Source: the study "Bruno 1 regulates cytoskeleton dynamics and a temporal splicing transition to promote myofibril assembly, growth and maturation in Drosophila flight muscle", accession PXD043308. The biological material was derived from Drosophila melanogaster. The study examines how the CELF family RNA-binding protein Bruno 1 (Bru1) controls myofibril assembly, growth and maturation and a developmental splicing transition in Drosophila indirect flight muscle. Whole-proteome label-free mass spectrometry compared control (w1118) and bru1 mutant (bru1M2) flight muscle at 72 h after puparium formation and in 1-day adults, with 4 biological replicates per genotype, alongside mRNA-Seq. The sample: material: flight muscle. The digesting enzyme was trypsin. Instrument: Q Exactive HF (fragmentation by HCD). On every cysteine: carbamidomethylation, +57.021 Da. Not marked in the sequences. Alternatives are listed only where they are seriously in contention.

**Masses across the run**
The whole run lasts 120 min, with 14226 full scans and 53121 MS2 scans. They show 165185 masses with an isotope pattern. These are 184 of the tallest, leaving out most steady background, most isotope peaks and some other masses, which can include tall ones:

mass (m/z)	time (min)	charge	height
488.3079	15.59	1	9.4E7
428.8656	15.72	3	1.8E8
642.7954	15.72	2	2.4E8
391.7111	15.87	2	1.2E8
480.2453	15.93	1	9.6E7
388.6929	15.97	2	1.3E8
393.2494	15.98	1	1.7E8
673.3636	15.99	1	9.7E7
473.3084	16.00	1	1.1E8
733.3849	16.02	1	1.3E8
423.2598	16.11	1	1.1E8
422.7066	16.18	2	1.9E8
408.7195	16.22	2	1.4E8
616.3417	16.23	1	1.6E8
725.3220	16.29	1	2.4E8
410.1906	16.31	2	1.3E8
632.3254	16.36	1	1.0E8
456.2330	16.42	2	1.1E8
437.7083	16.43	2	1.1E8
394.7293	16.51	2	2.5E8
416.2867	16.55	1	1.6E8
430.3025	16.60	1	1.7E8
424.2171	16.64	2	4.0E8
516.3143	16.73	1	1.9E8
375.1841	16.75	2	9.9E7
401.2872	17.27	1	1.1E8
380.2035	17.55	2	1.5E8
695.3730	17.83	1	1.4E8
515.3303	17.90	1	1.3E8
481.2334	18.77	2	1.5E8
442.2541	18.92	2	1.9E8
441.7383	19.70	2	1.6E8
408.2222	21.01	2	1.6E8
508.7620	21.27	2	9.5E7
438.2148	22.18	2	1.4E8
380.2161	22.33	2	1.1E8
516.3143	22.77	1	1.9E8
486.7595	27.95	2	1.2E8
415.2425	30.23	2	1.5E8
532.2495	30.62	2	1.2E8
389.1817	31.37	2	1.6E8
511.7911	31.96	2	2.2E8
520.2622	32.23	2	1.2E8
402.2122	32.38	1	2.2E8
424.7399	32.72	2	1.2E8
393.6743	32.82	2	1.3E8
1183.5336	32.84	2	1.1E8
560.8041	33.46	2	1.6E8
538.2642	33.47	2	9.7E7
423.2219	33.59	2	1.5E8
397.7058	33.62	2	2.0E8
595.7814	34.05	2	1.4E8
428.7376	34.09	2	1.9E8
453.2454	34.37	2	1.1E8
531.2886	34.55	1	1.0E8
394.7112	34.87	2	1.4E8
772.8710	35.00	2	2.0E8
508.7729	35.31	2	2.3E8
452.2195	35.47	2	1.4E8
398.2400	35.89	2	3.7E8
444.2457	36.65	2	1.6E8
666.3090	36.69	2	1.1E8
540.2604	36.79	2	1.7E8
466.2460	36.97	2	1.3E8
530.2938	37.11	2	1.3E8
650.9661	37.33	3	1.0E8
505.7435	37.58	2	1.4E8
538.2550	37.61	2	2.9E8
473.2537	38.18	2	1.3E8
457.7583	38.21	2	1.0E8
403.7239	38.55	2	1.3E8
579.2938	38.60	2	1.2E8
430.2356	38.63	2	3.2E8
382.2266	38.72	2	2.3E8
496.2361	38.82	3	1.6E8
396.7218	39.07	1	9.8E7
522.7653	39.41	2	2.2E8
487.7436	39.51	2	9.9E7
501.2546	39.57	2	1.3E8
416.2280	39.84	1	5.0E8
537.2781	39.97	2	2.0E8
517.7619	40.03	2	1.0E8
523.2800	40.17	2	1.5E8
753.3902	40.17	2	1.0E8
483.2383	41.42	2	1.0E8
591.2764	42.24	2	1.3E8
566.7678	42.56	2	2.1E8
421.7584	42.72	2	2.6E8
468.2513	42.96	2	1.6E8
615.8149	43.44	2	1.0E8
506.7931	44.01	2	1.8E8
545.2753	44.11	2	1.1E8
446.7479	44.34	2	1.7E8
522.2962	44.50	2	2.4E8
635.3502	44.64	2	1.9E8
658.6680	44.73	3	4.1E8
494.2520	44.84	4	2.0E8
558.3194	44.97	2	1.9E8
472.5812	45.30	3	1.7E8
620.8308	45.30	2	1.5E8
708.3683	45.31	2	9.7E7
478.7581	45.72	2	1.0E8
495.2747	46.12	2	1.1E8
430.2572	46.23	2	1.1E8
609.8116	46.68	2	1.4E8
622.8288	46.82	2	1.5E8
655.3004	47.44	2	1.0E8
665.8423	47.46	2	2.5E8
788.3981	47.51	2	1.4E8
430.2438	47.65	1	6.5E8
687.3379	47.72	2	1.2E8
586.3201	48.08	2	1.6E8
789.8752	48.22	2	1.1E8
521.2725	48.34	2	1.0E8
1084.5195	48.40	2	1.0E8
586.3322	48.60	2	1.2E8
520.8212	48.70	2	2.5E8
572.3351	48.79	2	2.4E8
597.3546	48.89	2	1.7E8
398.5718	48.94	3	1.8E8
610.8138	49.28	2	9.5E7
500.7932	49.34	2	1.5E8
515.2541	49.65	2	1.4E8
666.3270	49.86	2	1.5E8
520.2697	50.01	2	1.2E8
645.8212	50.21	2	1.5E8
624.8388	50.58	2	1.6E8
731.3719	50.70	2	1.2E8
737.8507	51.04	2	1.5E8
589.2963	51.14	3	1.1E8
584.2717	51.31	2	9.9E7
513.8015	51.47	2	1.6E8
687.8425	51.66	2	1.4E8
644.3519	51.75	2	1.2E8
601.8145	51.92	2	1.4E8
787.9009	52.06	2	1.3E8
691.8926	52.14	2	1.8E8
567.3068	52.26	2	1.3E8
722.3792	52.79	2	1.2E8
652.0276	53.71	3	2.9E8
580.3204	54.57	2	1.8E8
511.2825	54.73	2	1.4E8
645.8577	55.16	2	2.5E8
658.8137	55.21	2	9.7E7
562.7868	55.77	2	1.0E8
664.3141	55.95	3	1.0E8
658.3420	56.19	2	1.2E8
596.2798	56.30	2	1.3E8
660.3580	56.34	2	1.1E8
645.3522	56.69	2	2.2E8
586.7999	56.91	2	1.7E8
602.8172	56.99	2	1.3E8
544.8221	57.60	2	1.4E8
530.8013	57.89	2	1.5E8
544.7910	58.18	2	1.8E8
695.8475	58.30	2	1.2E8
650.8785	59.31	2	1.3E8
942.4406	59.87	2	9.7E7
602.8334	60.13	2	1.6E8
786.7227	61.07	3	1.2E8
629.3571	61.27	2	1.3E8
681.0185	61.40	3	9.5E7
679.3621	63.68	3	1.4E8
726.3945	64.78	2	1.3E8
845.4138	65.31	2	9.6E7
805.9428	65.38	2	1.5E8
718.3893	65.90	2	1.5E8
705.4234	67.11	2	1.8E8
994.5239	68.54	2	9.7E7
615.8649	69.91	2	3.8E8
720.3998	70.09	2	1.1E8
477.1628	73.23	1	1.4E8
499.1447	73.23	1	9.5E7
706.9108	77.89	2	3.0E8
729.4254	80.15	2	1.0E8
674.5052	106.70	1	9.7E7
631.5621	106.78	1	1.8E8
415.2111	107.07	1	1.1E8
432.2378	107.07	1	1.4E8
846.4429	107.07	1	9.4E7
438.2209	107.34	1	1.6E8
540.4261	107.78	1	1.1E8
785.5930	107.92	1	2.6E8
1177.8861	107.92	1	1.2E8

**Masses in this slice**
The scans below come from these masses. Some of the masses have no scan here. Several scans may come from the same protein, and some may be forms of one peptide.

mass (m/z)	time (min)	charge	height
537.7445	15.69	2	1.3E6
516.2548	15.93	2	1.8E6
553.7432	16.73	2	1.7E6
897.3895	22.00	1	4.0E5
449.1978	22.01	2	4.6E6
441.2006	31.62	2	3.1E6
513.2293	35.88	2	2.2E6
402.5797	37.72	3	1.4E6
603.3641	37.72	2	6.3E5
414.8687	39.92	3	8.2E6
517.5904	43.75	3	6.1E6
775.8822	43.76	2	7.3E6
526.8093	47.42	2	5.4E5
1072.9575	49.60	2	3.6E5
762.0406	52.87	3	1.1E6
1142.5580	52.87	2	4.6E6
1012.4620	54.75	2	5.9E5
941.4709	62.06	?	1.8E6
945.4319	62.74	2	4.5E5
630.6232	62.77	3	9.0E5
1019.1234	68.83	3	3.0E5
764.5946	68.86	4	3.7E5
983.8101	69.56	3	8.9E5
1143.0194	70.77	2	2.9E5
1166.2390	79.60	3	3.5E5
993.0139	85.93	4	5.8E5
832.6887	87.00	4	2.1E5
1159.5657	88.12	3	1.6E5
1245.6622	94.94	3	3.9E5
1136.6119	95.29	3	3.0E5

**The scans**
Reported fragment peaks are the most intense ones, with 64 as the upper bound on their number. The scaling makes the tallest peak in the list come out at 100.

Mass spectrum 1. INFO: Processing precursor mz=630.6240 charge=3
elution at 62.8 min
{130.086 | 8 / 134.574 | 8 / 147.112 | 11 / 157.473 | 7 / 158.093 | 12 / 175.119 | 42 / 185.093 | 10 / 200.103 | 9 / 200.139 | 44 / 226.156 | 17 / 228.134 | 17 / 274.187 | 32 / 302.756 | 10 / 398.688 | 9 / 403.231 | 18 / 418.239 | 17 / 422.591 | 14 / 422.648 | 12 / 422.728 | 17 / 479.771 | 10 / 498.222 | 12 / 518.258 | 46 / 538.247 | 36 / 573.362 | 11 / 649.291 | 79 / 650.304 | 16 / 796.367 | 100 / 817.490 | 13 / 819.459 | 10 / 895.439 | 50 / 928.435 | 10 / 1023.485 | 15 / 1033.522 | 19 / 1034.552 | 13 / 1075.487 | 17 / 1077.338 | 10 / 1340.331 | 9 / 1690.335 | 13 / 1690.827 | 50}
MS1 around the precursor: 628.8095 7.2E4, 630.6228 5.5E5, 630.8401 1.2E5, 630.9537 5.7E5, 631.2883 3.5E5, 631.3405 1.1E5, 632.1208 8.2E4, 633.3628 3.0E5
Best candidate: DPM[Oxidation]EHQLQVFMDEVR (0.99)
Source protein: Eukaryotic translation initiation factor 3 subunit L (eIF3l, Q9VTU4)
Peak annotations:
796.367: y(6)
649.291: y(5)
895.439: y(7)
518.258: y(4)
200.139: int(QV-CO)
175.119: y(1)
274.187: y(2)
403.231: y(3)
228.134: int(QV)
1023.485: y(8)
158.093: y(1)-NH3
498.222: b(8)^2
185.093: a(2)
398.688: y(6)^2

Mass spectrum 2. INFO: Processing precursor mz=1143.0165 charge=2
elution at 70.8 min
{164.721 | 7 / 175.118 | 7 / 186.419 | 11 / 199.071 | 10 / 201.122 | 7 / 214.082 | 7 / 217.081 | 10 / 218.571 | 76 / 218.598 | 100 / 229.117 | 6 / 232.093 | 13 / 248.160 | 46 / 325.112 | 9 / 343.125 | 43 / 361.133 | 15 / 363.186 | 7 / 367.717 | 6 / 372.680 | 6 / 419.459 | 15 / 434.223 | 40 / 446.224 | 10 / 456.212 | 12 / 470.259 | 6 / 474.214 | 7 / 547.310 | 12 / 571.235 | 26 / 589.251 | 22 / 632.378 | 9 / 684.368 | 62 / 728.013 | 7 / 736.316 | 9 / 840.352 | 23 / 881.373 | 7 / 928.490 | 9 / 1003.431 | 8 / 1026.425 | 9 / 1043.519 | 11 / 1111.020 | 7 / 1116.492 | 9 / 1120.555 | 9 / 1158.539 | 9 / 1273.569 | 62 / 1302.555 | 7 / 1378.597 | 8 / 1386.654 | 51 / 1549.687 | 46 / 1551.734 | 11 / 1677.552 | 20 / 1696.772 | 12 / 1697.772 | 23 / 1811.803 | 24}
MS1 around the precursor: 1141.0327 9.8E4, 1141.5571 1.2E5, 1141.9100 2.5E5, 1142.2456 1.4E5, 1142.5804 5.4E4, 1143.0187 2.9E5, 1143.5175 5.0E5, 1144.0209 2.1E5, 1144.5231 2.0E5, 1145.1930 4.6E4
Best candidate: SGSELDFYIDDDMIHIADTK (0.99)
Source protein: Eukaryotic translation initiation factor 3 subunit L (eIF3l, Q9VTU4)
Peak annotations:
1273.569: y(11)
684.368: y(6)
1386.654: y(12)
248.160: y(2)
343.125: b(4)-H2O
434.223: y(4)
571.235: b(6)-H2O
1811.803: y(15)
1697.772: y(14) 13C
589.251: b(6)
361.133: b(4)
232.093: b(3)
1696.772: y(14)
456.212: b(5)-H2O
547.310: y(5)
1043.519: y(9)
217.081: int(SE)
446.224: a(5)
199.071: int(SE-H2O)
1158.539: y(10)
928.490: y(8)
736.316: b(7)
474.214: b(5)
214.082: b(3)-H2O
363.186: y(3)
201.122: int(LD-CO)
881.373: b(8)-H2O
229.117: int(LD)

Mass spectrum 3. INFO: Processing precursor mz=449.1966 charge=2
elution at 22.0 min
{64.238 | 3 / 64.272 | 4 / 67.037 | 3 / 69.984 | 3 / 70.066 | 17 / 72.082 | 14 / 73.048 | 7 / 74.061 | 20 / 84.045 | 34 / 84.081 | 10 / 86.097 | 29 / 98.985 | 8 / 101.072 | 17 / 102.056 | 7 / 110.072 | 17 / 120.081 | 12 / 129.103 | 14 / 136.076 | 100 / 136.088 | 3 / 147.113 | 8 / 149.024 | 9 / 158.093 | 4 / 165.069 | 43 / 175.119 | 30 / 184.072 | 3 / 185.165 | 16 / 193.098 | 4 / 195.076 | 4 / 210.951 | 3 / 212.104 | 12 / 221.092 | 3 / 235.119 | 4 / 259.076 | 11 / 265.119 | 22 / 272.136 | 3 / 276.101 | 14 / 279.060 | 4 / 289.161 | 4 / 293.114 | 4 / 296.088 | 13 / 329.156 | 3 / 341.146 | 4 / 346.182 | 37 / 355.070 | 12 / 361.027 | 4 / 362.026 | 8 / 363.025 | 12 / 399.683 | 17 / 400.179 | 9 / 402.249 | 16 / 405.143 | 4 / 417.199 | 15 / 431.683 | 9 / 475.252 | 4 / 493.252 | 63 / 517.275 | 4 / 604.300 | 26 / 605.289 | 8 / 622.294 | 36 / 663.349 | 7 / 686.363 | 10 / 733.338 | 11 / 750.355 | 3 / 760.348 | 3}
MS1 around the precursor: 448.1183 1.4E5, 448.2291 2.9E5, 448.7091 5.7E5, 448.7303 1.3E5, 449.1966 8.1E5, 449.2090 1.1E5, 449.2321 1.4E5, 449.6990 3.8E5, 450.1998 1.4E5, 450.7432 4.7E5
Best candidate: M[Oxidation]QEFGNR (0.99)
Source protein: LD34461p (Tom20, Q95RF6)
Peak annotations:
493.252: y(4)
346.182: y(3)
622.294: y(5)
84.045: imm(E-H2O)
175.119: y(1)
101.072: imm(Q)
417.199: parent-CH4SO^2
276.101: b(2)
212.104: b(2)-CH4SO
120.081: imm(F)
259.076: b(2)-NH3
102.056: imm(E)
158.093: y(1)-NH3
405.143: b(3)
341.146: b(3)-CH4SO
289.161: y(2)
272.136: y(2)-NH3
750.355: y(6)
329.156: y(3)-NH3

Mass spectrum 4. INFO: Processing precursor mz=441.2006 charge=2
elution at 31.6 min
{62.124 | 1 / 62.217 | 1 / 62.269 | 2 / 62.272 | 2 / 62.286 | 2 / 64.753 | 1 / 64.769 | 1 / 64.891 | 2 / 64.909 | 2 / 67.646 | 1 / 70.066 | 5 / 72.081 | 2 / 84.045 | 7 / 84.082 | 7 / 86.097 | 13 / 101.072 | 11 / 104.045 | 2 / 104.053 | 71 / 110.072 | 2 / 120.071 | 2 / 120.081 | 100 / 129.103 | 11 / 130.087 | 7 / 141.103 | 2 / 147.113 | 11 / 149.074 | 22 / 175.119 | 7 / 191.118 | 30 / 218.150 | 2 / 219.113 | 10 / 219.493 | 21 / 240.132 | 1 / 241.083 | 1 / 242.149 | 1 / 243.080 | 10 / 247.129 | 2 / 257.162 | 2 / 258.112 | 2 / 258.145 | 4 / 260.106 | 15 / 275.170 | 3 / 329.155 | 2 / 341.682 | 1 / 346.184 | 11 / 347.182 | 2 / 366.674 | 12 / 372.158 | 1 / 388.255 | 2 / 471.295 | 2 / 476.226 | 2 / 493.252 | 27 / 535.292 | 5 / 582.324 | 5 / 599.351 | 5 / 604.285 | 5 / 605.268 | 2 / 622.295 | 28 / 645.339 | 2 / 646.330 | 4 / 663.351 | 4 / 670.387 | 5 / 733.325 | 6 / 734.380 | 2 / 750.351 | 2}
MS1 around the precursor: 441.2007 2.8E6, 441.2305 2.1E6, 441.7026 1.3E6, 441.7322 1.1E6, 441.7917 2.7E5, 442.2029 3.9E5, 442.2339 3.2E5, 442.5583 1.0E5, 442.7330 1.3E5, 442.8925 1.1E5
Relative to scan 3, this peptide measures about 15.99 Da lighter. Recurring here: that scan's y(1), y(3), y(4), y(5) and y(6). Moved by the same mass: that scan's b(2) to 260.106.
Best candidate: MQEFGNR (0.99)
Source protein: LD34461p (Tom20, Q95RF6)
Peak annotations:
120.081: imm(F)
104.053: imm(M)
622.295: y(5)
493.252: y(4)
260.106: b(2)
366.674: y(6)-H2O^2
346.184: y(3)
101.072: imm(Q)
243.080: b(2)-NH3
175.119: y(1)
84.045: imm(E-H2O)
733.325: y(6)-NH3
604.285: y(5)-H2O
750.351: y(6)
329.155: y(3)-NH3
605.268: y(5)-NH3
247.129: y(4)^2
476.226: y(4)-NH3

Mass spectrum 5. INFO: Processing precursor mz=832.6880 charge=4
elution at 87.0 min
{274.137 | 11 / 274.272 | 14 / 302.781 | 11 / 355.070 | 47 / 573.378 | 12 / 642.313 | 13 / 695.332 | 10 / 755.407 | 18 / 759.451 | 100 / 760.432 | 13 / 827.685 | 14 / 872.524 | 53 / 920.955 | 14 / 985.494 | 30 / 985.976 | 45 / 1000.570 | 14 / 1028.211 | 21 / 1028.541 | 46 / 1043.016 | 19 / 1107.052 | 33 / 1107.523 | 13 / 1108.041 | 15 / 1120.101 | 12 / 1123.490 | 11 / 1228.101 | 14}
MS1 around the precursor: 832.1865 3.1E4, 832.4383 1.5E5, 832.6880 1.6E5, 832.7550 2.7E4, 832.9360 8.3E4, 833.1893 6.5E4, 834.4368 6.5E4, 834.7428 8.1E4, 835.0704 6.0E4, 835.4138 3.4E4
Best candidate: SGVPNLNDHEAIERYFLQEIQLGETLIAR as its M+2 isotope (0.30) / SGVPNLN[Deamidated]DHEAIERYFLQEIQLGETLIAR as its M+1 isotope (0.25) / SGVPN[Deamidated]LNDHEAIERYFLQEIQLGETLIAR as its M+1 isotope (0.25) / SGVPNLNDHEAIERYFLQ[Deamidated]EIQLGETLIAR as its M+1 isotope (0.05)
Either deamidation, or the instrument picked a heavier isotope.
Source protein: LD34461p (Tom20, Q95RF6)
Peak annotations under the best match:
759.451: y(7)
872.524: y(8)
1028.541: y(26)^3 13C
1107.052: b(19)^2
1028.211: y(26)^3
1000.570: y(9)
827.685: parent-H2O^4
573.378: y(5)
695.332: b(18)^3

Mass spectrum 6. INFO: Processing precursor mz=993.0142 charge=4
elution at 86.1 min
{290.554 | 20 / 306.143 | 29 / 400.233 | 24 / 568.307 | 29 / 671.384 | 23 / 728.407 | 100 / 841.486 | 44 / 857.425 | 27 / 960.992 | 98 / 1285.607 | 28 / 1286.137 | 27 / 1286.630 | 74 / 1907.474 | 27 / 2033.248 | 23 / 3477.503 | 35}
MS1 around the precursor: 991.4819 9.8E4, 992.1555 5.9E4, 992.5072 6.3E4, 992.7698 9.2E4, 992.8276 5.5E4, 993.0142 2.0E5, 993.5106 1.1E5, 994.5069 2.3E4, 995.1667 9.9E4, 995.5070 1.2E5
Best candidate: none found

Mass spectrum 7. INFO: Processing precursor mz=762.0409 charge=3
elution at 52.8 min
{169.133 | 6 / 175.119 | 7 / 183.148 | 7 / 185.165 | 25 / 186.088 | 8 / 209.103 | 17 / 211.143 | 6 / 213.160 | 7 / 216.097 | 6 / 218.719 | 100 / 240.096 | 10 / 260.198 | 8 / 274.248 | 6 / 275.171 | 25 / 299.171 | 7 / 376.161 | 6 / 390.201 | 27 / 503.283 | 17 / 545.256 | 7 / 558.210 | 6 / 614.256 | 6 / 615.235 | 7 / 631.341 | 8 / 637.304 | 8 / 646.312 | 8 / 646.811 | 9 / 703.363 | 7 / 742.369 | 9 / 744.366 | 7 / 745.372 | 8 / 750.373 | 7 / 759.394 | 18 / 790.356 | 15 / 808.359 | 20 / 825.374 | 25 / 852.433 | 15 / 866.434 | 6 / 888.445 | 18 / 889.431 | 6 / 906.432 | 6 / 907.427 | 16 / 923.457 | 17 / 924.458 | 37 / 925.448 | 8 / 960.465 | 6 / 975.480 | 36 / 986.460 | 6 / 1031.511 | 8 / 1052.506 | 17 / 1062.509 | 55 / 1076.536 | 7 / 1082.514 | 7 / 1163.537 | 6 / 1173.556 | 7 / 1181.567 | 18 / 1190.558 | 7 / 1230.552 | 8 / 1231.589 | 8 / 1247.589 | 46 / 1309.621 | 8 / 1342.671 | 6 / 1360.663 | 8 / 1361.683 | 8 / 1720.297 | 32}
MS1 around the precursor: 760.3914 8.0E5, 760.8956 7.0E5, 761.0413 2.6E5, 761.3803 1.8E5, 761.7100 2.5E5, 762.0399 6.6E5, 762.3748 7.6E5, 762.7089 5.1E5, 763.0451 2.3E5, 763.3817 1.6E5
Best candidate: AAEGNDGPIVLGQSSEQQLDGAK (0.99)
Source protein: LD34461p (Tom20, Q95RF6)
Peak annotations:
1062.509: y(10)
1247.589: y(12)
924.458: b(10)
975.480: y(9)
390.201: y(4)
825.374: b(9)
275.171: y(3)
185.165: int(IV-CO)
808.359: b(9)-NH3
759.394: y(7)
888.445: y(8)
503.283: y(5)
907.427: b(10)-NH3
742.369: y(7)-NH3
1360.663: y(13)
1309.621: b(14)
186.088: int(GQ)
631.341: y(6)
1230.552: y(12)-NH3
213.160: int(IV)
615.235: b(7)
1173.556: y(11)-NH3
299.171: int(LGQ)
1190.558: y(11)
1076.536: b(12)-H2O
183.148: int(PI-CO)
906.432: b(10)-H2O
216.097: int(QS)
558.210: b(6)
1342.671: y(13)-H2O
211.143: int(PI)

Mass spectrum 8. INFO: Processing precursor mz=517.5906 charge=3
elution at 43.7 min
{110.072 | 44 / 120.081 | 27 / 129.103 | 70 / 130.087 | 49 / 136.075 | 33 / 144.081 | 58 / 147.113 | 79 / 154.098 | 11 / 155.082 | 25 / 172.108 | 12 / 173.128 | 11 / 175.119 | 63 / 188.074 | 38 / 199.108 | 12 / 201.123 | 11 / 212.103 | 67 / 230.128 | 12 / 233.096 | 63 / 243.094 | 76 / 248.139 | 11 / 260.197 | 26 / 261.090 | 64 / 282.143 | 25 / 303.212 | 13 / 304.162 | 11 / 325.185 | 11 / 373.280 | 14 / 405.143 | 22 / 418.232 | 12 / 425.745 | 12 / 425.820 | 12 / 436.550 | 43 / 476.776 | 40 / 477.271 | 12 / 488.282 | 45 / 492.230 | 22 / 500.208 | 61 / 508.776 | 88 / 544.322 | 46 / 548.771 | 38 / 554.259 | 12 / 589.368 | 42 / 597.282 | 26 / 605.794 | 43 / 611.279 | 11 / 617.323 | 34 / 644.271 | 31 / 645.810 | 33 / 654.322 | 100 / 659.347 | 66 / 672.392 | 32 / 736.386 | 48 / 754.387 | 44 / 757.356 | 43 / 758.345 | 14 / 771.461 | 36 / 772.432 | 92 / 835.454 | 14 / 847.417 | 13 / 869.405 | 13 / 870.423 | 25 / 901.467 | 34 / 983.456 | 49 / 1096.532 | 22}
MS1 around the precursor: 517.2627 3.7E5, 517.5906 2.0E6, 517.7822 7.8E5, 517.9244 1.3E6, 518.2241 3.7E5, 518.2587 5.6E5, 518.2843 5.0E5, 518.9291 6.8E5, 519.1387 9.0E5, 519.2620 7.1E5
Best candidate: SGVPNLNDHEAIER (0.99)
Source protein: LD34461p (Tom20, Q95RF6)
Peak annotations:
654.322: y(11)^2
175.119: y(1)
983.456: y(8)
488.282: y(4)
110.072: imm(H)
754.387: y(6)
605.794: y(10)^2
436.550: y(11)^3
548.771: y(9)^2
617.323: y(5)
645.810: y(11)-NH3^2
597.282: y(10)-NH3^2
492.230: y(8)^2
1096.532: y(9)
869.405: y(7)
554.259: int(PNLND)
325.185: int(PNL)
304.162: y(2)

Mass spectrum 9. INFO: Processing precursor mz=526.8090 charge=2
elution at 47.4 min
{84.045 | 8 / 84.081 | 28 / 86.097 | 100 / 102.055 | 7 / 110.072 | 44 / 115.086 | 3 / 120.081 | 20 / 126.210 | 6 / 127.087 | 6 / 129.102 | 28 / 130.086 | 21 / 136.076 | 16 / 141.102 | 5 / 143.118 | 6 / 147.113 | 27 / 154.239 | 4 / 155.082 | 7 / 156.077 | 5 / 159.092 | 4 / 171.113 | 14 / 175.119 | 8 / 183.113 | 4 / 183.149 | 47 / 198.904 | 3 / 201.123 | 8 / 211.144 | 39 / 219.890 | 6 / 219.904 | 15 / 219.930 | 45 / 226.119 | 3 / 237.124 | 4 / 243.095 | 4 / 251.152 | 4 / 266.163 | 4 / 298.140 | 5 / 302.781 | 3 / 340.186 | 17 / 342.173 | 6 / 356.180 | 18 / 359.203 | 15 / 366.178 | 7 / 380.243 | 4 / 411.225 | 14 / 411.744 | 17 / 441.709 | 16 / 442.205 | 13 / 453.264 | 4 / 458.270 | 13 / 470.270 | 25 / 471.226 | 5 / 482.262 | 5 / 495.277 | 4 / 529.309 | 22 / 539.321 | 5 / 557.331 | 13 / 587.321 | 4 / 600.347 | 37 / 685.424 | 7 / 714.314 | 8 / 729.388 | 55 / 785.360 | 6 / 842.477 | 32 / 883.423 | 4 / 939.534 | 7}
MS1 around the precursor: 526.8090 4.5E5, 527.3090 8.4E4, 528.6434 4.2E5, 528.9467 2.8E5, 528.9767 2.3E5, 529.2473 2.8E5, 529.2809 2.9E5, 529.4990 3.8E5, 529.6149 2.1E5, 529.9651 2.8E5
Best candidate: IPLEAAVPSR (0.99)
Source protein: Poly(A) RNA polymerase, mitochondrial (MTPAP, O46102)
Peak annotations:
86.097: imm(L/I)
729.388: y(7)
183.149: a(2)
211.144: b(2)
600.347: y(6)
842.477: y(8)
470.270: y(9)^2
529.309: y(5)
340.186: int(PLE)
359.203: y(3)
411.225: int(PLEA)
171.113: int(AV)
458.270: y(4)
175.119: y(1)
84.045: imm(E-H2O)
939.534: y(9)
102.055: imm(E)
143.118: int(AV-CO)
342.173: y(3)-NH3
482.262: int(PLEAA)
453.264: b(4)

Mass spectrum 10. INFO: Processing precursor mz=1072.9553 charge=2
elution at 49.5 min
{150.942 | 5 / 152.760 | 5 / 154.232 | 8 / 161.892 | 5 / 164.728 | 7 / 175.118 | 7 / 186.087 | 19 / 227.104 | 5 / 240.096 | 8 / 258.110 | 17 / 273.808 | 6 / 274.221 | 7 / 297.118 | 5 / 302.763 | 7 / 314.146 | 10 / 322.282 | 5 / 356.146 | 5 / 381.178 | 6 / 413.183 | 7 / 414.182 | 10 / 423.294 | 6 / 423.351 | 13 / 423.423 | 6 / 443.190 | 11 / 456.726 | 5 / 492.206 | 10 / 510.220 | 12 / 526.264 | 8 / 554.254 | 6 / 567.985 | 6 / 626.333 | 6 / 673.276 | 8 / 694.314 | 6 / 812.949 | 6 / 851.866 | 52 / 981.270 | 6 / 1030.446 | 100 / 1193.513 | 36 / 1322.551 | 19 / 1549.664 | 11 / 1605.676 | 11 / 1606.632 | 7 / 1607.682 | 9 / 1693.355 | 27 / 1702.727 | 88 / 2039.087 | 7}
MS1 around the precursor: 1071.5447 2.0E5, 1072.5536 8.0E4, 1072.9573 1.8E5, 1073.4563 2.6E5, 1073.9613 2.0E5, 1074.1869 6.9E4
Best candidate: GQQEPGPEEYPSYEEYSR (0.99)
Source protein: Glutactin (Glt, P33438)
Peak annotations:
1030.446: y(8)
1702.727: y(14)
851.866: y(14)^2
1193.513: y(9)
1322.551: y(10)
186.087: b(2)
258.110: int(QE)
510.220: int(PGPEE)
443.190: b(4)
1605.676: y(13)
314.146: b(3)
240.096: int(QE-H2O)
175.118: y(1)
554.254: y(4)
381.178: int(EPGP)
694.314: b(7)
297.118: b(3)-NH3
227.104: int(EP)
356.146: int(PEE)

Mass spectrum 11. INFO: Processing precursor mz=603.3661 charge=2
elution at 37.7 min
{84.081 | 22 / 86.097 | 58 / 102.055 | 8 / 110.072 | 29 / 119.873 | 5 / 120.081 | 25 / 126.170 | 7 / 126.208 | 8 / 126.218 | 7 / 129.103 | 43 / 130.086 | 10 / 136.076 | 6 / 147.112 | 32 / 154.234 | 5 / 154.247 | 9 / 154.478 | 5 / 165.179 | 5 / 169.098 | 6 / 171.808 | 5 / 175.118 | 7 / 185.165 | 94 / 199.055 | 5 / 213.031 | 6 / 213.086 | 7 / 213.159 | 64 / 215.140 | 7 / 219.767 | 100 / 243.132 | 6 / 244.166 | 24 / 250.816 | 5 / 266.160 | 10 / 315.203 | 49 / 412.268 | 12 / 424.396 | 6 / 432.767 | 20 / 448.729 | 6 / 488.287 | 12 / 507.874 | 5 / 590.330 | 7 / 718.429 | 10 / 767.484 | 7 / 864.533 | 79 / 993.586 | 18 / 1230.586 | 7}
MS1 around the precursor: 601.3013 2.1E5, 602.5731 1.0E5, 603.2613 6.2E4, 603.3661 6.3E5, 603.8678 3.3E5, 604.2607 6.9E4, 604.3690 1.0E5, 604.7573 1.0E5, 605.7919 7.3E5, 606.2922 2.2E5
Best candidate: VLEPIEIHKK (0.99)
Source protein: Eukaryotic translation initiation factor 3 subunit L (eIF3l, Q9VTU4)
Peak annotations:
185.165: a(2)
864.533: y(7)
213.159: b(2)
86.097: imm(L/I)
129.103: y(1)-H2O
147.112: y(1)
110.072: imm(H)
84.081: imm(K-NH3)
432.767: y(7)^2
993.586: y(8)
412.268: y(3)
488.287: y(8)-H2O^2
718.429: int(PIEIHK)
266.160: int(HK)
130.086: y(1)-NH3
102.055: imm(E)
767.484: y(6)
590.330: int(PIEIH)

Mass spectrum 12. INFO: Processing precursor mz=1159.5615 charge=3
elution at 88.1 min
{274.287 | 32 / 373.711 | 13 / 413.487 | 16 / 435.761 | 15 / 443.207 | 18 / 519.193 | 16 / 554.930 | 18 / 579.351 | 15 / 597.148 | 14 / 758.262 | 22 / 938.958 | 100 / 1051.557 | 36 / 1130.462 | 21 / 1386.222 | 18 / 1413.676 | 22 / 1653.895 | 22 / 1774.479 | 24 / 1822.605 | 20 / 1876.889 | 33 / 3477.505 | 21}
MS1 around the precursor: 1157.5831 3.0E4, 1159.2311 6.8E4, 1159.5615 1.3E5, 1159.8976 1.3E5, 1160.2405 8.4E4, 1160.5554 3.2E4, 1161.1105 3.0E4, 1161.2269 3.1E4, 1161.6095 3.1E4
Best candidate: NAAWVLESEVENASVPEGDGQELSCGLLNLFK as its M+1 isotope (0.55) / another sequence or form (0.45)
Source protein: Poly(A) RNA polymerase, mitochondrial (MTPAP, O46102), if the peptide is right
Peak annotations:
938.958: y(17)^2
1051.557: y(9)
1876.889: y(17)
1413.676: b(13)
443.207: b(4)

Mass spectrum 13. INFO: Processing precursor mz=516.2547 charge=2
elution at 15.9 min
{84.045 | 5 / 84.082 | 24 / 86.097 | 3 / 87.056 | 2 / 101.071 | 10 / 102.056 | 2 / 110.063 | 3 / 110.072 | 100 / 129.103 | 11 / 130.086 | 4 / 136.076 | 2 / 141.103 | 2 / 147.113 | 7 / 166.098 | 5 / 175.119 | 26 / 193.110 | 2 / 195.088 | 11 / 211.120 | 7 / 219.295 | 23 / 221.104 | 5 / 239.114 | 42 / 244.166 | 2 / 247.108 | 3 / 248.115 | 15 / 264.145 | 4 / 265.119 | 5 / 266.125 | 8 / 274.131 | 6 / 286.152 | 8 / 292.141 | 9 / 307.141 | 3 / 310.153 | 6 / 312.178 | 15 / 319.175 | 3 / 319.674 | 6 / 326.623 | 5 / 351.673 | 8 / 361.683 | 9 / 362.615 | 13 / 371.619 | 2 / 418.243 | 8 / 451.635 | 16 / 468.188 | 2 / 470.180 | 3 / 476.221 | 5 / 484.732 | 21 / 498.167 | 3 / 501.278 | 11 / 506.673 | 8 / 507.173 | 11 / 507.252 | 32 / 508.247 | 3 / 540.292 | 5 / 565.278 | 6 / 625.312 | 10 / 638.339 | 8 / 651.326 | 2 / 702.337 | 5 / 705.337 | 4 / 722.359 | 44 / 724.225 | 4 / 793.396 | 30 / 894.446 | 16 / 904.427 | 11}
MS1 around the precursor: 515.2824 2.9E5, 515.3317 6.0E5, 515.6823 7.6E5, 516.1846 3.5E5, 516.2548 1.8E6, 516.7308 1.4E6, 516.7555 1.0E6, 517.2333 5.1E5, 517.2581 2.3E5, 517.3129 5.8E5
Best candidate: HTAPPSEHR (0.99)
Source protein: Glutactin (Glt, P33438)
Peak annotations:
110.072: imm(H)
722.359: y(6)
239.114: b(2)
507.252: parent-H2O^2
793.396: y(7)
175.119: y(1)
894.446: y(8)
312.178: y(2)
625.312: y(5)
292.141: b(3)-H2O
361.683: y(6)^2
211.120: a(2)
310.153: b(3)
221.104: b(2)-H2O
84.045: imm(E-H2O)
705.337: y(6)-NH3
102.056: imm(E)

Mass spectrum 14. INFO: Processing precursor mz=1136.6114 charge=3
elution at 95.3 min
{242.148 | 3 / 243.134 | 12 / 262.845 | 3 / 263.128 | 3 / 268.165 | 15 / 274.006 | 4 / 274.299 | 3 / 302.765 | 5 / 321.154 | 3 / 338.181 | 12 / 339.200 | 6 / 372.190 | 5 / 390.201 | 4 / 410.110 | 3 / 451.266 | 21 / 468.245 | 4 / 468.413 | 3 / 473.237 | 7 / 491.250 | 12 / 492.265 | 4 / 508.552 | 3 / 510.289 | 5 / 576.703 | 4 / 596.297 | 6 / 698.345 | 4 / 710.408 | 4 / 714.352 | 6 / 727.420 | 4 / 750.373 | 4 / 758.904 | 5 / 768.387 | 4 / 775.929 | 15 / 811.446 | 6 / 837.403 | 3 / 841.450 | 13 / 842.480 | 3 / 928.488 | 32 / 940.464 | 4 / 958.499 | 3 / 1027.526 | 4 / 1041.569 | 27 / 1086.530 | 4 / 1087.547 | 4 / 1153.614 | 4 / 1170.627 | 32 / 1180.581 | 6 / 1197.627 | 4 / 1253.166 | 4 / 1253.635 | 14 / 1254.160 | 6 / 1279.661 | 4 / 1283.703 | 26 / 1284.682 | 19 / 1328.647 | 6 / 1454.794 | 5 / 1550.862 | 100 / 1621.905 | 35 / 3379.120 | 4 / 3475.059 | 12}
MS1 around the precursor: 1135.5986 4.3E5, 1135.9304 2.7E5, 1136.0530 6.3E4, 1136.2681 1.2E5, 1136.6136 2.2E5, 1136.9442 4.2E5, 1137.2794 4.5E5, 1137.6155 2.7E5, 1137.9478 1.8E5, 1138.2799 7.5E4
Best candidate: EIFTPIQEQTASLQTVAPGLLELSNYILYR (0.99)
Source protein: Glutactin (Glt, P33438)
Peak annotations:
1550.862: y(13)
1621.905: y(14)
1170.627: y(9)
928.488: y(7)
1041.569: y(8)
1283.703: y(10)
451.266: y(3)
775.929: y(13)^2
268.165: int(VAP)
841.450: y(6)
338.181: y(2)
491.250: b(4)
243.134: b(2)
473.237: b(4)-H2O
811.446: y(14)^2
339.200: int(PIQ)
1328.647: b(12)-NH3
510.289: int(PGLLE)
372.190: b(3)-H2O
468.245: int(PIQE)
727.420: y(5)
390.201: b(3)
1086.530: b(9)
940.464: b(8)-H2O
958.499: b(8)
321.154: y(2)-NH3
242.148: int(IQ)

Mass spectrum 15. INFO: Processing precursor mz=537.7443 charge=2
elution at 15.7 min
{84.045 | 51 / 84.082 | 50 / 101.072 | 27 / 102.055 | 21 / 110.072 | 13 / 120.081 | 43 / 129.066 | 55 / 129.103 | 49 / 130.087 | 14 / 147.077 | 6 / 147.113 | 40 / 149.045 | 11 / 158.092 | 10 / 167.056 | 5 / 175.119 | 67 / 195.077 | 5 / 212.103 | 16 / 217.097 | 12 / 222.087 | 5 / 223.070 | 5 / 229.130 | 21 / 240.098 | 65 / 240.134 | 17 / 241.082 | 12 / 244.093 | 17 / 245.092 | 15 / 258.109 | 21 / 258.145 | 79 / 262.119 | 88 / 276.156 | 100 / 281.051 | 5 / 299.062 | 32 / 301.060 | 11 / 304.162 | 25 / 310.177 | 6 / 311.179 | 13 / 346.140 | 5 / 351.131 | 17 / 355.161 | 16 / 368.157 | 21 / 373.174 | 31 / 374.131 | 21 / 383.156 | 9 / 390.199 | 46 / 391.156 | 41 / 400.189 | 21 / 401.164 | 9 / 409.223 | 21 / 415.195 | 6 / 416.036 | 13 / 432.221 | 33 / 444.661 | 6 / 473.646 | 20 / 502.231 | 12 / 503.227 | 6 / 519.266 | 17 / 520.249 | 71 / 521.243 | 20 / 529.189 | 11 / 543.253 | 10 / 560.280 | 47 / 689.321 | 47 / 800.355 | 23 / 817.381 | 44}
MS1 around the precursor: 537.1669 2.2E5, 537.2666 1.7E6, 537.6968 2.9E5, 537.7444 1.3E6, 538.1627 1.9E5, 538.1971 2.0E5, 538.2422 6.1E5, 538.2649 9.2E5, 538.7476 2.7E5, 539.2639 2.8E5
Best candidate: EQQEQQER (0.99)
Source protein: Glutactin (Glt, P33438)
Peak annotations:
175.119: y(1)
240.098: b(2)-H2O
84.045: imm(E-H2O)
689.321: y(5)
560.280: y(4)
817.381: y(6)
432.221: y(3)
101.072: imm(Q)
304.162: y(2)
800.355: y(6)-NH3
400.189: y(6)-H2O^2
102.055: a(1)
368.157: b(3)-H2O
258.109: b(2)
241.082: b(2)-NH3
543.253: y(4)-NH3
158.092: y(1)-NH3
415.195: y(3)-NH3

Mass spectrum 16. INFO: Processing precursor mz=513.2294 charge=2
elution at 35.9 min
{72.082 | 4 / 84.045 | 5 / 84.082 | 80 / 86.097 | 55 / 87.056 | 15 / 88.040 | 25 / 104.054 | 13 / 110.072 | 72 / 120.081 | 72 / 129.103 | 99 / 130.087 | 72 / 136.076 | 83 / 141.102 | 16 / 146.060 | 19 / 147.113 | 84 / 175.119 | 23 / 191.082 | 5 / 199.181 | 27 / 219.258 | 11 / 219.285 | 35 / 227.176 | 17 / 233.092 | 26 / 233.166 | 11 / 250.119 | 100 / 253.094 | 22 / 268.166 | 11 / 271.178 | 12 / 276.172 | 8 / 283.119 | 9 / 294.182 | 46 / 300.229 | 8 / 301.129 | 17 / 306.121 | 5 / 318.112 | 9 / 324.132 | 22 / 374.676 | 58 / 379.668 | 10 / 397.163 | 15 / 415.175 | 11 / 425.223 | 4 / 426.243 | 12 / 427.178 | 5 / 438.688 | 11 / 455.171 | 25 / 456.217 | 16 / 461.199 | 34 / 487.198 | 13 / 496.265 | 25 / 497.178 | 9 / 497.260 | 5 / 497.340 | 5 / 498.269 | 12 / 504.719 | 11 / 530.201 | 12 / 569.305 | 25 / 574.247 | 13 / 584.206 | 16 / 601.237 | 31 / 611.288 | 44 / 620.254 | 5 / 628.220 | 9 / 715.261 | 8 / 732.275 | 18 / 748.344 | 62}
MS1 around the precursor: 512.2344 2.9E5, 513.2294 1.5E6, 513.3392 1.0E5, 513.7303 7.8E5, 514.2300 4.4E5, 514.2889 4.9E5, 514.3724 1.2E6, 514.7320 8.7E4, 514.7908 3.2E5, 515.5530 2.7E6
Best candidate: NYHDAMFK (0.99)
Source protein: Eukaryotic translation initiation factor 3 subunit L (eIF3l, Q9VTU4)
Peak annotations:
250.119: a(2)
129.103: y(1)-H2O
147.113: y(1)
136.076: imm(Y)
84.082: imm(K-NH3)
130.087: y(1)-NH3
110.072: imm(H)
120.081: imm(F)
748.344: y(6)
374.676: y(6)^2
294.182: y(2)
611.288: y(5)
601.237: b(5)
88.040: imm(D)
455.171: int(HDAM)
496.265: y(4)
253.094: int(HD)
324.132: int(HDA)
732.275: b(6)
301.129: int(YH)
584.206: b(5)-NH3
87.056: a(1)
397.163: b(3)-H2O
104.054: imm(M)
487.198: int(YHDA)
530.201: b(4)
504.719: parent-NH3^2
415.175: b(3)
318.112: int(DAM)
276.172: y(2)-H2O
715.261: b(6)-NH3
425.223: y(3)

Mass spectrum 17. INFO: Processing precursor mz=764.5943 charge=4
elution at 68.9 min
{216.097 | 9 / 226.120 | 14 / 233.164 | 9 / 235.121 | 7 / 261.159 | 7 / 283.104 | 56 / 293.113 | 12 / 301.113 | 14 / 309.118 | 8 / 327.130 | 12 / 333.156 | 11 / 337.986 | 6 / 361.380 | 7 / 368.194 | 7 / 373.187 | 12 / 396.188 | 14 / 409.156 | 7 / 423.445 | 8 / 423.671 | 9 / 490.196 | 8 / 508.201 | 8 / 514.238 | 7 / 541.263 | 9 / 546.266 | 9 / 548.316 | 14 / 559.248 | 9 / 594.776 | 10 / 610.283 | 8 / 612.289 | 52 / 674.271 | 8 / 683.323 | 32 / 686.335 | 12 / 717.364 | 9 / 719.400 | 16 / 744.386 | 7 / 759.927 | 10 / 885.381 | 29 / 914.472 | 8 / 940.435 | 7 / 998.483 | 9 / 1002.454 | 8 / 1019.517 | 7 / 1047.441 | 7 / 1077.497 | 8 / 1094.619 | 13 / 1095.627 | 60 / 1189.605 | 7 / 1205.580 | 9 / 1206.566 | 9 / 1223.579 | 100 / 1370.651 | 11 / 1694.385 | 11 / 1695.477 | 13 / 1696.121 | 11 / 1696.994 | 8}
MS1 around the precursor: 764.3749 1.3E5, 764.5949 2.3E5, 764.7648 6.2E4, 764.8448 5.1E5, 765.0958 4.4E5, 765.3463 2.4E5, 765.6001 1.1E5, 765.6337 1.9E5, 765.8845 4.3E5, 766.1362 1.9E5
Best candidate: EGNLYDIQNMYENTFPQISDHHFDK (0.90)
Source protein: Eukaryotic translation initiation factor 3 subunit L (eIF3l, Q9VTU4)
Peak annotations:
1223.579: y(10)
283.104: b(3)-H2O
612.289: y(10)^2
683.323: y(5)
885.381: y(7)
396.188: b(4)-H2O
301.113: b(3)
226.120: int(PQ)
373.187: int(FPQ)
293.113: int(YE)
333.156: y(5)-H2O^2
1370.651: y(11)
559.248: b(5)-H2O
216.097: int(NT)
1206.566: y(10)-NH3
1205.580: y(10)-H2O
541.263: int(PQISD)
546.266: y(4)
674.271: b(6)-H2O
508.201: int(YENT)
409.156: int(NMY)

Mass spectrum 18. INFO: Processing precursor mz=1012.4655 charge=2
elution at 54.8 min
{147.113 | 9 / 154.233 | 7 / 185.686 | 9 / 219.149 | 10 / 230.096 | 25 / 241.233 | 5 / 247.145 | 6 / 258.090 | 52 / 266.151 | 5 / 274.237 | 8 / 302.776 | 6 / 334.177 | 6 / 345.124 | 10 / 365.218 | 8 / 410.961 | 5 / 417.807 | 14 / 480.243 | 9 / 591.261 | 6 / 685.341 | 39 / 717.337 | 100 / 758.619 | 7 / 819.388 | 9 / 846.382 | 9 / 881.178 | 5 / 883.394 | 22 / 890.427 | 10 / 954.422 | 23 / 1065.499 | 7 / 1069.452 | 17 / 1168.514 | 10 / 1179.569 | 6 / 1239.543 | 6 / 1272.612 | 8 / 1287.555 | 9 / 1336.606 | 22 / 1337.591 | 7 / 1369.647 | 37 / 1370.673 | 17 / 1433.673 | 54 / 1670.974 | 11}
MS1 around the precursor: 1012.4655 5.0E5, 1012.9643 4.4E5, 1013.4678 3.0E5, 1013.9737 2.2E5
Best candidate: FVSPCPPAVDAPM[Oxidation]DDYVK (0.99)
Source protein: Eukaryotic translation initiation factor 3 subunit L (eIF3l, Q9VTU4)
Peak annotations:
717.337: y(13)^2
1433.673: y(13)
258.090: int(PC)
685.341: y(13)-CH4SO^2
230.096: int(PC-CO)
954.422: y(8)
1336.606: y(12)
883.394: y(7)
1069.452: y(9)
890.427: y(8)-CH4SO
345.124: int(SPC)
1168.514: y(10)
219.149: a(2)
147.113: y(1)
819.388: y(7)-CH4SO
480.243: int(PPAVD)
365.218: int(PPAV)
1272.612: y(12)-CH4SO
334.177: b(3)
1239.543: y(11)
247.145: b(2)
591.261: b(5)
266.151: int(PPA)

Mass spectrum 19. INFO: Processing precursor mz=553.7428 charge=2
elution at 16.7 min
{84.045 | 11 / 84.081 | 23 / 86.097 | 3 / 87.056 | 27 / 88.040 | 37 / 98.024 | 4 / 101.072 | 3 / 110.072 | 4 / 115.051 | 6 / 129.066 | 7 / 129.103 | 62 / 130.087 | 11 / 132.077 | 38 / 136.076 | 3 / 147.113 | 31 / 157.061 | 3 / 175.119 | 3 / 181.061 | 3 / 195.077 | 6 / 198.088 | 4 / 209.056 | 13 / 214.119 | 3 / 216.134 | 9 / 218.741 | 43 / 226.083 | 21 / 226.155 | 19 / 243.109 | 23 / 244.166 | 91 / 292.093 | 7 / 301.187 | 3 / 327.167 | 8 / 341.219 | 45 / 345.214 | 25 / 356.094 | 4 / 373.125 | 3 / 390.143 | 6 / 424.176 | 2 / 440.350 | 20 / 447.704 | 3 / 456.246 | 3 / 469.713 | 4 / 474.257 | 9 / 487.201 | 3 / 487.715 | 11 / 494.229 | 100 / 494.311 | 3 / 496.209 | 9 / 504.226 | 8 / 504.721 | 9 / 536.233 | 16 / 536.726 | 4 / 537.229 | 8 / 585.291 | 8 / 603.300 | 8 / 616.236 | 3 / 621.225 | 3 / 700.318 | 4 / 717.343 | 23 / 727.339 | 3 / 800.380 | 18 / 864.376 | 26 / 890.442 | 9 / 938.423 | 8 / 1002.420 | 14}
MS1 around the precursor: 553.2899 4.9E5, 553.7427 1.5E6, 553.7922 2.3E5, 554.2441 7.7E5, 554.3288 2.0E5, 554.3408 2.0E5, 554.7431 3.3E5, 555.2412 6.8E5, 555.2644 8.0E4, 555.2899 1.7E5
Best candidate: NQM[Oxidation]NEETPK (0.99)
Source protein: Large ribosomal subunit protein uL10m (mRpL10, Q9VPL3)
Peak annotations:
244.166: y(2)
129.103: y(1)-H2O
147.113: y(1)
87.056: a(1)
864.376: y(7)
345.214: y(3)
717.343: y(6)
243.109: b(2)
84.081: imm(K-NH3)
226.083: b(2)-NH3
226.155: y(2)-H2O
800.380: y(7)-CH4SO
487.715: y(8)-H2O^2
84.045: imm(E-H2O)
130.087: y(1)-NH3
474.257: y(4)
585.291: y(5)-H2O
603.300: y(5)
390.143: b(3)
700.318: y(6)-NH3
101.072: imm(Q)
456.246: y(4)-H2O
424.176: y(7)-NH3^2

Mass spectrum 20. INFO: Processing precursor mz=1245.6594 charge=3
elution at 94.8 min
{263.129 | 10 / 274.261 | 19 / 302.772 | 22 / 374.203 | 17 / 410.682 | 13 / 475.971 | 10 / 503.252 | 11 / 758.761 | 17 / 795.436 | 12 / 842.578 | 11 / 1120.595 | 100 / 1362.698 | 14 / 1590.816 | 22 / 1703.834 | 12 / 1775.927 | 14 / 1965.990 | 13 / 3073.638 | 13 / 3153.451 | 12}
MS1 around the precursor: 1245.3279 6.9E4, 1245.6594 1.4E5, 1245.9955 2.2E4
Best candidate: AGNLFQQLILQSGTALNPYLIDNQPLDTLSTFAR as its M+2 isotope (0.45) / AGNLFQQLILQSGTALN[Deamidated]PYLIDNQPLDTLSTFAR as its M+1 isotope (0.05) / another sequence or form (0.50)
Either deamidation, or the instrument picked a heavier isotope.
Source protein: Glutactin (Glt, P33438), if the peptide is right
Peak annotations under the best match:
1120.595: y(10)
1590.816: y(14)
1362.698: y(12)
795.436: y(7)

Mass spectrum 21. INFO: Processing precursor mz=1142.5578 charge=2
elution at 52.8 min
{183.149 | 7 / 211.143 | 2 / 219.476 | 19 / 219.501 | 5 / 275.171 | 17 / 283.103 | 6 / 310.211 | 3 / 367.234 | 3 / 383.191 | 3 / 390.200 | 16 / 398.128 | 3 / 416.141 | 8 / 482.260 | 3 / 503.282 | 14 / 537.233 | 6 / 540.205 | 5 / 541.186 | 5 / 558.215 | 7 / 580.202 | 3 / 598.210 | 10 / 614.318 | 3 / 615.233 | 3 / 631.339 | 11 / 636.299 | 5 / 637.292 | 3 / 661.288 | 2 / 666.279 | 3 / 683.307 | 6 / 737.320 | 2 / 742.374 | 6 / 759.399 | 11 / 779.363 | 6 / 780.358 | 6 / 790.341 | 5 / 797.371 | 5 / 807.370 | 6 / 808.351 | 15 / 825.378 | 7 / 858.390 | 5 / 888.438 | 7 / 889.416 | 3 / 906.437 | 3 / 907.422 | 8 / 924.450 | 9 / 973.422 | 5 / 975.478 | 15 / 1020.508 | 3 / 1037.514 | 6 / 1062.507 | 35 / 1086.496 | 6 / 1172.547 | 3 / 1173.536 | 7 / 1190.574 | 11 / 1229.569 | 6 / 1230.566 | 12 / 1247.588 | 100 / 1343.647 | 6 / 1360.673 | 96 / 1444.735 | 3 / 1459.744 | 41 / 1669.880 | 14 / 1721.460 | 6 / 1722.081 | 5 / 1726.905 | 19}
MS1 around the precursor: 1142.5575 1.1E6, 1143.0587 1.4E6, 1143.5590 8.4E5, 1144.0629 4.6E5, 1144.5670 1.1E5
The same neutral mass as scan 7, in a different charge state and at about the same time. Recurring here: scan 7's y(6), y(7), y(8), y(9), y(10), y(11), y(12) and y(13).
Best candidate: AAEGNDGPIVLGQSSEQQLDGAK (0.99)
Source protein: LD34461p (Tom20, Q95RF6)
Peak annotations:
1247.588: y(12)
1360.673: y(13)
1459.744: y(14)
1062.507: y(10)
1726.905: y(17)
275.171: y(3)
390.200: y(4)
808.351: b(9)-NH3
975.478: y(9)
503.282: y(5)
1669.880: y(16)
1230.566: y(12)-NH3
759.399: y(7)
1190.574: y(11)
631.339: y(6)
598.210: b(7)-NH3
924.450: b(10)
907.422: b(10)-NH3
416.141: int(EGND)
888.438: y(8)
1173.536: y(11)-NH3
825.378: b(9)
558.215: b(6)
183.149: int(PI-CO)
1343.647: y(13)-NH3
742.374: y(7)-NH3
807.370: b(9)-H2O
1229.569: y(12)-H2O
1037.514: b(11)
540.205: b(6)-H2O
541.186: b(6)-NH3
615.233: b(7)
310.211: int(PIV)
383.191: int(DGPI)
1172.547: y(11)-H2O
367.234: int(GPIV)
614.318: y(6)-NH3
906.437: b(10)-H2O
1020.508: b(11)-NH3
211.143: int(PI)

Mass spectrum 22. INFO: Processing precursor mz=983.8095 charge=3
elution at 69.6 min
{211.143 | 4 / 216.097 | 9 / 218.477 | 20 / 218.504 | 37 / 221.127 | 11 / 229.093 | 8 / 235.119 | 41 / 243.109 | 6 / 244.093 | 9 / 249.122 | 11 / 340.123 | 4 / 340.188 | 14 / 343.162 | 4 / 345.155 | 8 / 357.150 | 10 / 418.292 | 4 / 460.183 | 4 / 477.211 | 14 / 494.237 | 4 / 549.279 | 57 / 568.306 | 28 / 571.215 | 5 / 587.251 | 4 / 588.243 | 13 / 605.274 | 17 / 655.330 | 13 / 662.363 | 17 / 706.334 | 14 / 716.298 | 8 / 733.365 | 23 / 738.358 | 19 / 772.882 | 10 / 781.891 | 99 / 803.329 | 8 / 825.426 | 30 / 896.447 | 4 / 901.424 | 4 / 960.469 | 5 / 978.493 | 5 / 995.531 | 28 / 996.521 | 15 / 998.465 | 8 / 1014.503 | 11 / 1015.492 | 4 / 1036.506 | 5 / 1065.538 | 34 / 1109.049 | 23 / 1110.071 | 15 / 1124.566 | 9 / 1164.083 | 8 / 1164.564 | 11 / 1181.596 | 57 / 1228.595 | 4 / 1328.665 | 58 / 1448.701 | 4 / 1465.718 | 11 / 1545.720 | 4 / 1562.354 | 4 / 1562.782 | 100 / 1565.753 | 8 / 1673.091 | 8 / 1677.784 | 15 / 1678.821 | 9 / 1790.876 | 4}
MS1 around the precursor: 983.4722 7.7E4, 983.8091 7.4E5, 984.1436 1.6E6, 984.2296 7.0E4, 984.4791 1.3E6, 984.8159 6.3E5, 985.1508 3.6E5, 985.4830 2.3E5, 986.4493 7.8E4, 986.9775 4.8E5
Best candidate: FTNNQQSPLELDPHFGEGIYLPNYR (0.99)
Source protein: Glutactin (Glt, P33438)
Peak annotations:
1562.782: y(13)
781.891: y(13)^2
1328.665: y(11)
1181.596: y(10)
549.279: y(4)
235.119: int(PH)
1065.538: y(18)^2
825.426: y(6)
995.531: y(8)
733.365: y(12)^2
1109.049: y(19)^2
662.363: y(5)
605.274: b(5)
477.211: b(4)
340.188: int(PLE)
588.243: b(5)-NH3
221.127: a(2)
1164.564: y(10)-NH3
249.122: b(2)
1465.718: y(12)
772.882: y(13)-H2O^2
357.150: int(NNQ)
1124.566: y(9)
216.097: int(TN)
244.093: int(GEG)
803.329: b(7)-NH3
1164.083: y(20)-H2O^2
716.298: b(6)-NH3
345.155: b(3)-H2O
229.093: int(NN)
243.109: int(NQ)
960.469: y(16)^2
1448.701: y(12)-NH3
1790.876: y(15)
1228.595: y(21)-NH3^2
211.143: int(PL)
587.251: b(5)-H2O
460.183: b(4)-NH3

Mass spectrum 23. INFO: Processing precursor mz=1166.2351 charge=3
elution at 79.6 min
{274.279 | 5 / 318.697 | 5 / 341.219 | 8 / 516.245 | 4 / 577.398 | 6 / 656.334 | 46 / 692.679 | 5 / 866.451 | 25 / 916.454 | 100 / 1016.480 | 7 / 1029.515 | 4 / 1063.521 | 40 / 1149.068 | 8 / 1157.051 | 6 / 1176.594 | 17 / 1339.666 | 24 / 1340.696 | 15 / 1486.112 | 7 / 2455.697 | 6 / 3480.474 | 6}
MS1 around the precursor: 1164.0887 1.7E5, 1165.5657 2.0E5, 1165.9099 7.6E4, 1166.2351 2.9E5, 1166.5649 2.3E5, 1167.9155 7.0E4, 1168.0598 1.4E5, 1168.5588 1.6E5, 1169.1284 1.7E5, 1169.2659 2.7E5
Best candidate: FGHLSNPLPFGVDASLSDDSVYLFPYPPEASR as its M+2 isotope (0.60) / another sequence or form (0.40)
Source protein: Glutactin (Glt, P33438), if the peptide is right
Peak annotations:
916.454: y(8)
656.334: y(6)
1063.521: y(9)
866.451: b(8)
1339.666: y(11)
1176.594: y(10)
516.245: int(PFGVD)

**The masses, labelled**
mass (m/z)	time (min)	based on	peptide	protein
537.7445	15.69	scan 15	EQQEQQER	Glt
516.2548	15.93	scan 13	HTAPPSEHR	Glt
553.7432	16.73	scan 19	NQM[Oxidation]NEETPK	mRpL10
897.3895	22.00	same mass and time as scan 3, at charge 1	M[Oxidation]QEFGNR	Tom20
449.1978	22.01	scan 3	M[Oxidation]QEFGNR	Tom20
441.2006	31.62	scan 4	MQEFGNR	Tom20
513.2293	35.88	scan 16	NYHDAMFK	eIF3l
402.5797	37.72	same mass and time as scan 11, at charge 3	VLEPIEIHKK	eIF3l
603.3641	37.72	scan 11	VLEPIEIHKK	eIF3l
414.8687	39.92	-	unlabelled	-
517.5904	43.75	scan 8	SGVPNLNDHEAIER	Tom20
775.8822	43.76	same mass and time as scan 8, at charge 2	SGVPNLNDHEAIER	Tom20
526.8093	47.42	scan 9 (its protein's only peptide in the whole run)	IPLEAAVPSR	MTPAP (rests on one peptide)
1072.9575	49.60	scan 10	GQQEPGPEEYPSYEEYSR	Glt
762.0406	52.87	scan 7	AAEGNDGPIVLGQSSEQQLDGAK	Tom20
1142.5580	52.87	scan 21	AAEGNDGPIVLGQSSEQQLDGAK	Tom20
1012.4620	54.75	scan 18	FVSPCPPAVDAPM[Oxidation]DDYVK	eIF3l
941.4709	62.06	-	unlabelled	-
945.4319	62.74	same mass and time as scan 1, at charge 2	DPM[Oxidation]EHQLQVFMDEVR	eIF3l
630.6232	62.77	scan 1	DPM[Oxidation]EHQLQVFMDEVR	eIF3l
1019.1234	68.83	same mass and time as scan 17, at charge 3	EGNLYDIQNMYENTFPQISDHHFDK	eIF3l
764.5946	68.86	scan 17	EGNLYDIQNMYENTFPQISDHHFDK	eIF3l
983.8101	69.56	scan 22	FTNNQQSPLELDPHFGEGIYLPNYR	Glt
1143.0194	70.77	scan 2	SGSELDFYIDDDMIHIADTK	eIF3l
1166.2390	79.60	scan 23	FGHLSNPLPFGVDASLSDDSVYLFPYPPEASR as its M+2 isotope (uncertain)	Glt, if the peptide is right
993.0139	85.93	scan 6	unlabelled	-
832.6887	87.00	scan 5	SGVPNLNDHEAIERYFLQEIQLGETLIAR as its M+2 isotope (uncertain)	Tom20
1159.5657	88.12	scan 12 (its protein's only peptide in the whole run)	NAAWVLESEVENASVPEGDGQELSCGLLNLFK as its M+1 isotope (uncertain)	MTPAP, if the peptide is right (rests on one peptide)
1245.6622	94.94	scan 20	AGNLFQQLILQSGTALNPYLIDNQPLDTLSTFAR as its M+2 isotope (only a guess)	Glt, if the peptide is right
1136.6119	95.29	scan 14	EIFTPIQEQTASLQTVAPGLLELSNYILYR	Glt

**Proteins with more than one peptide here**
- Scans 1, 2, 11, 16, 17 and 18: 6 peptides of Eukaryotic translation initiation factor 3 subunit L (eIF3l, Q9VTU4). These scans cover residues 55-79, 264-273, 365-372, 392-424 and 492-511 of its 539 residues.
- Scans 3, 4, 5, 7, 8 and 21: 4 peptides of LD34461p (Tom20, Q95RF6). These scans cover residues 56-84 and 127-156 of its 171 residues.
- Scans 10, 13, 14, 15 and 22: 5 peptides of Glutactin (Glt, P33438). These scans cover residues 413-421, 430-459, 565-589, 827-834 and 853-870 of its 1026 residues. Scans 20 and 23 may belong here too.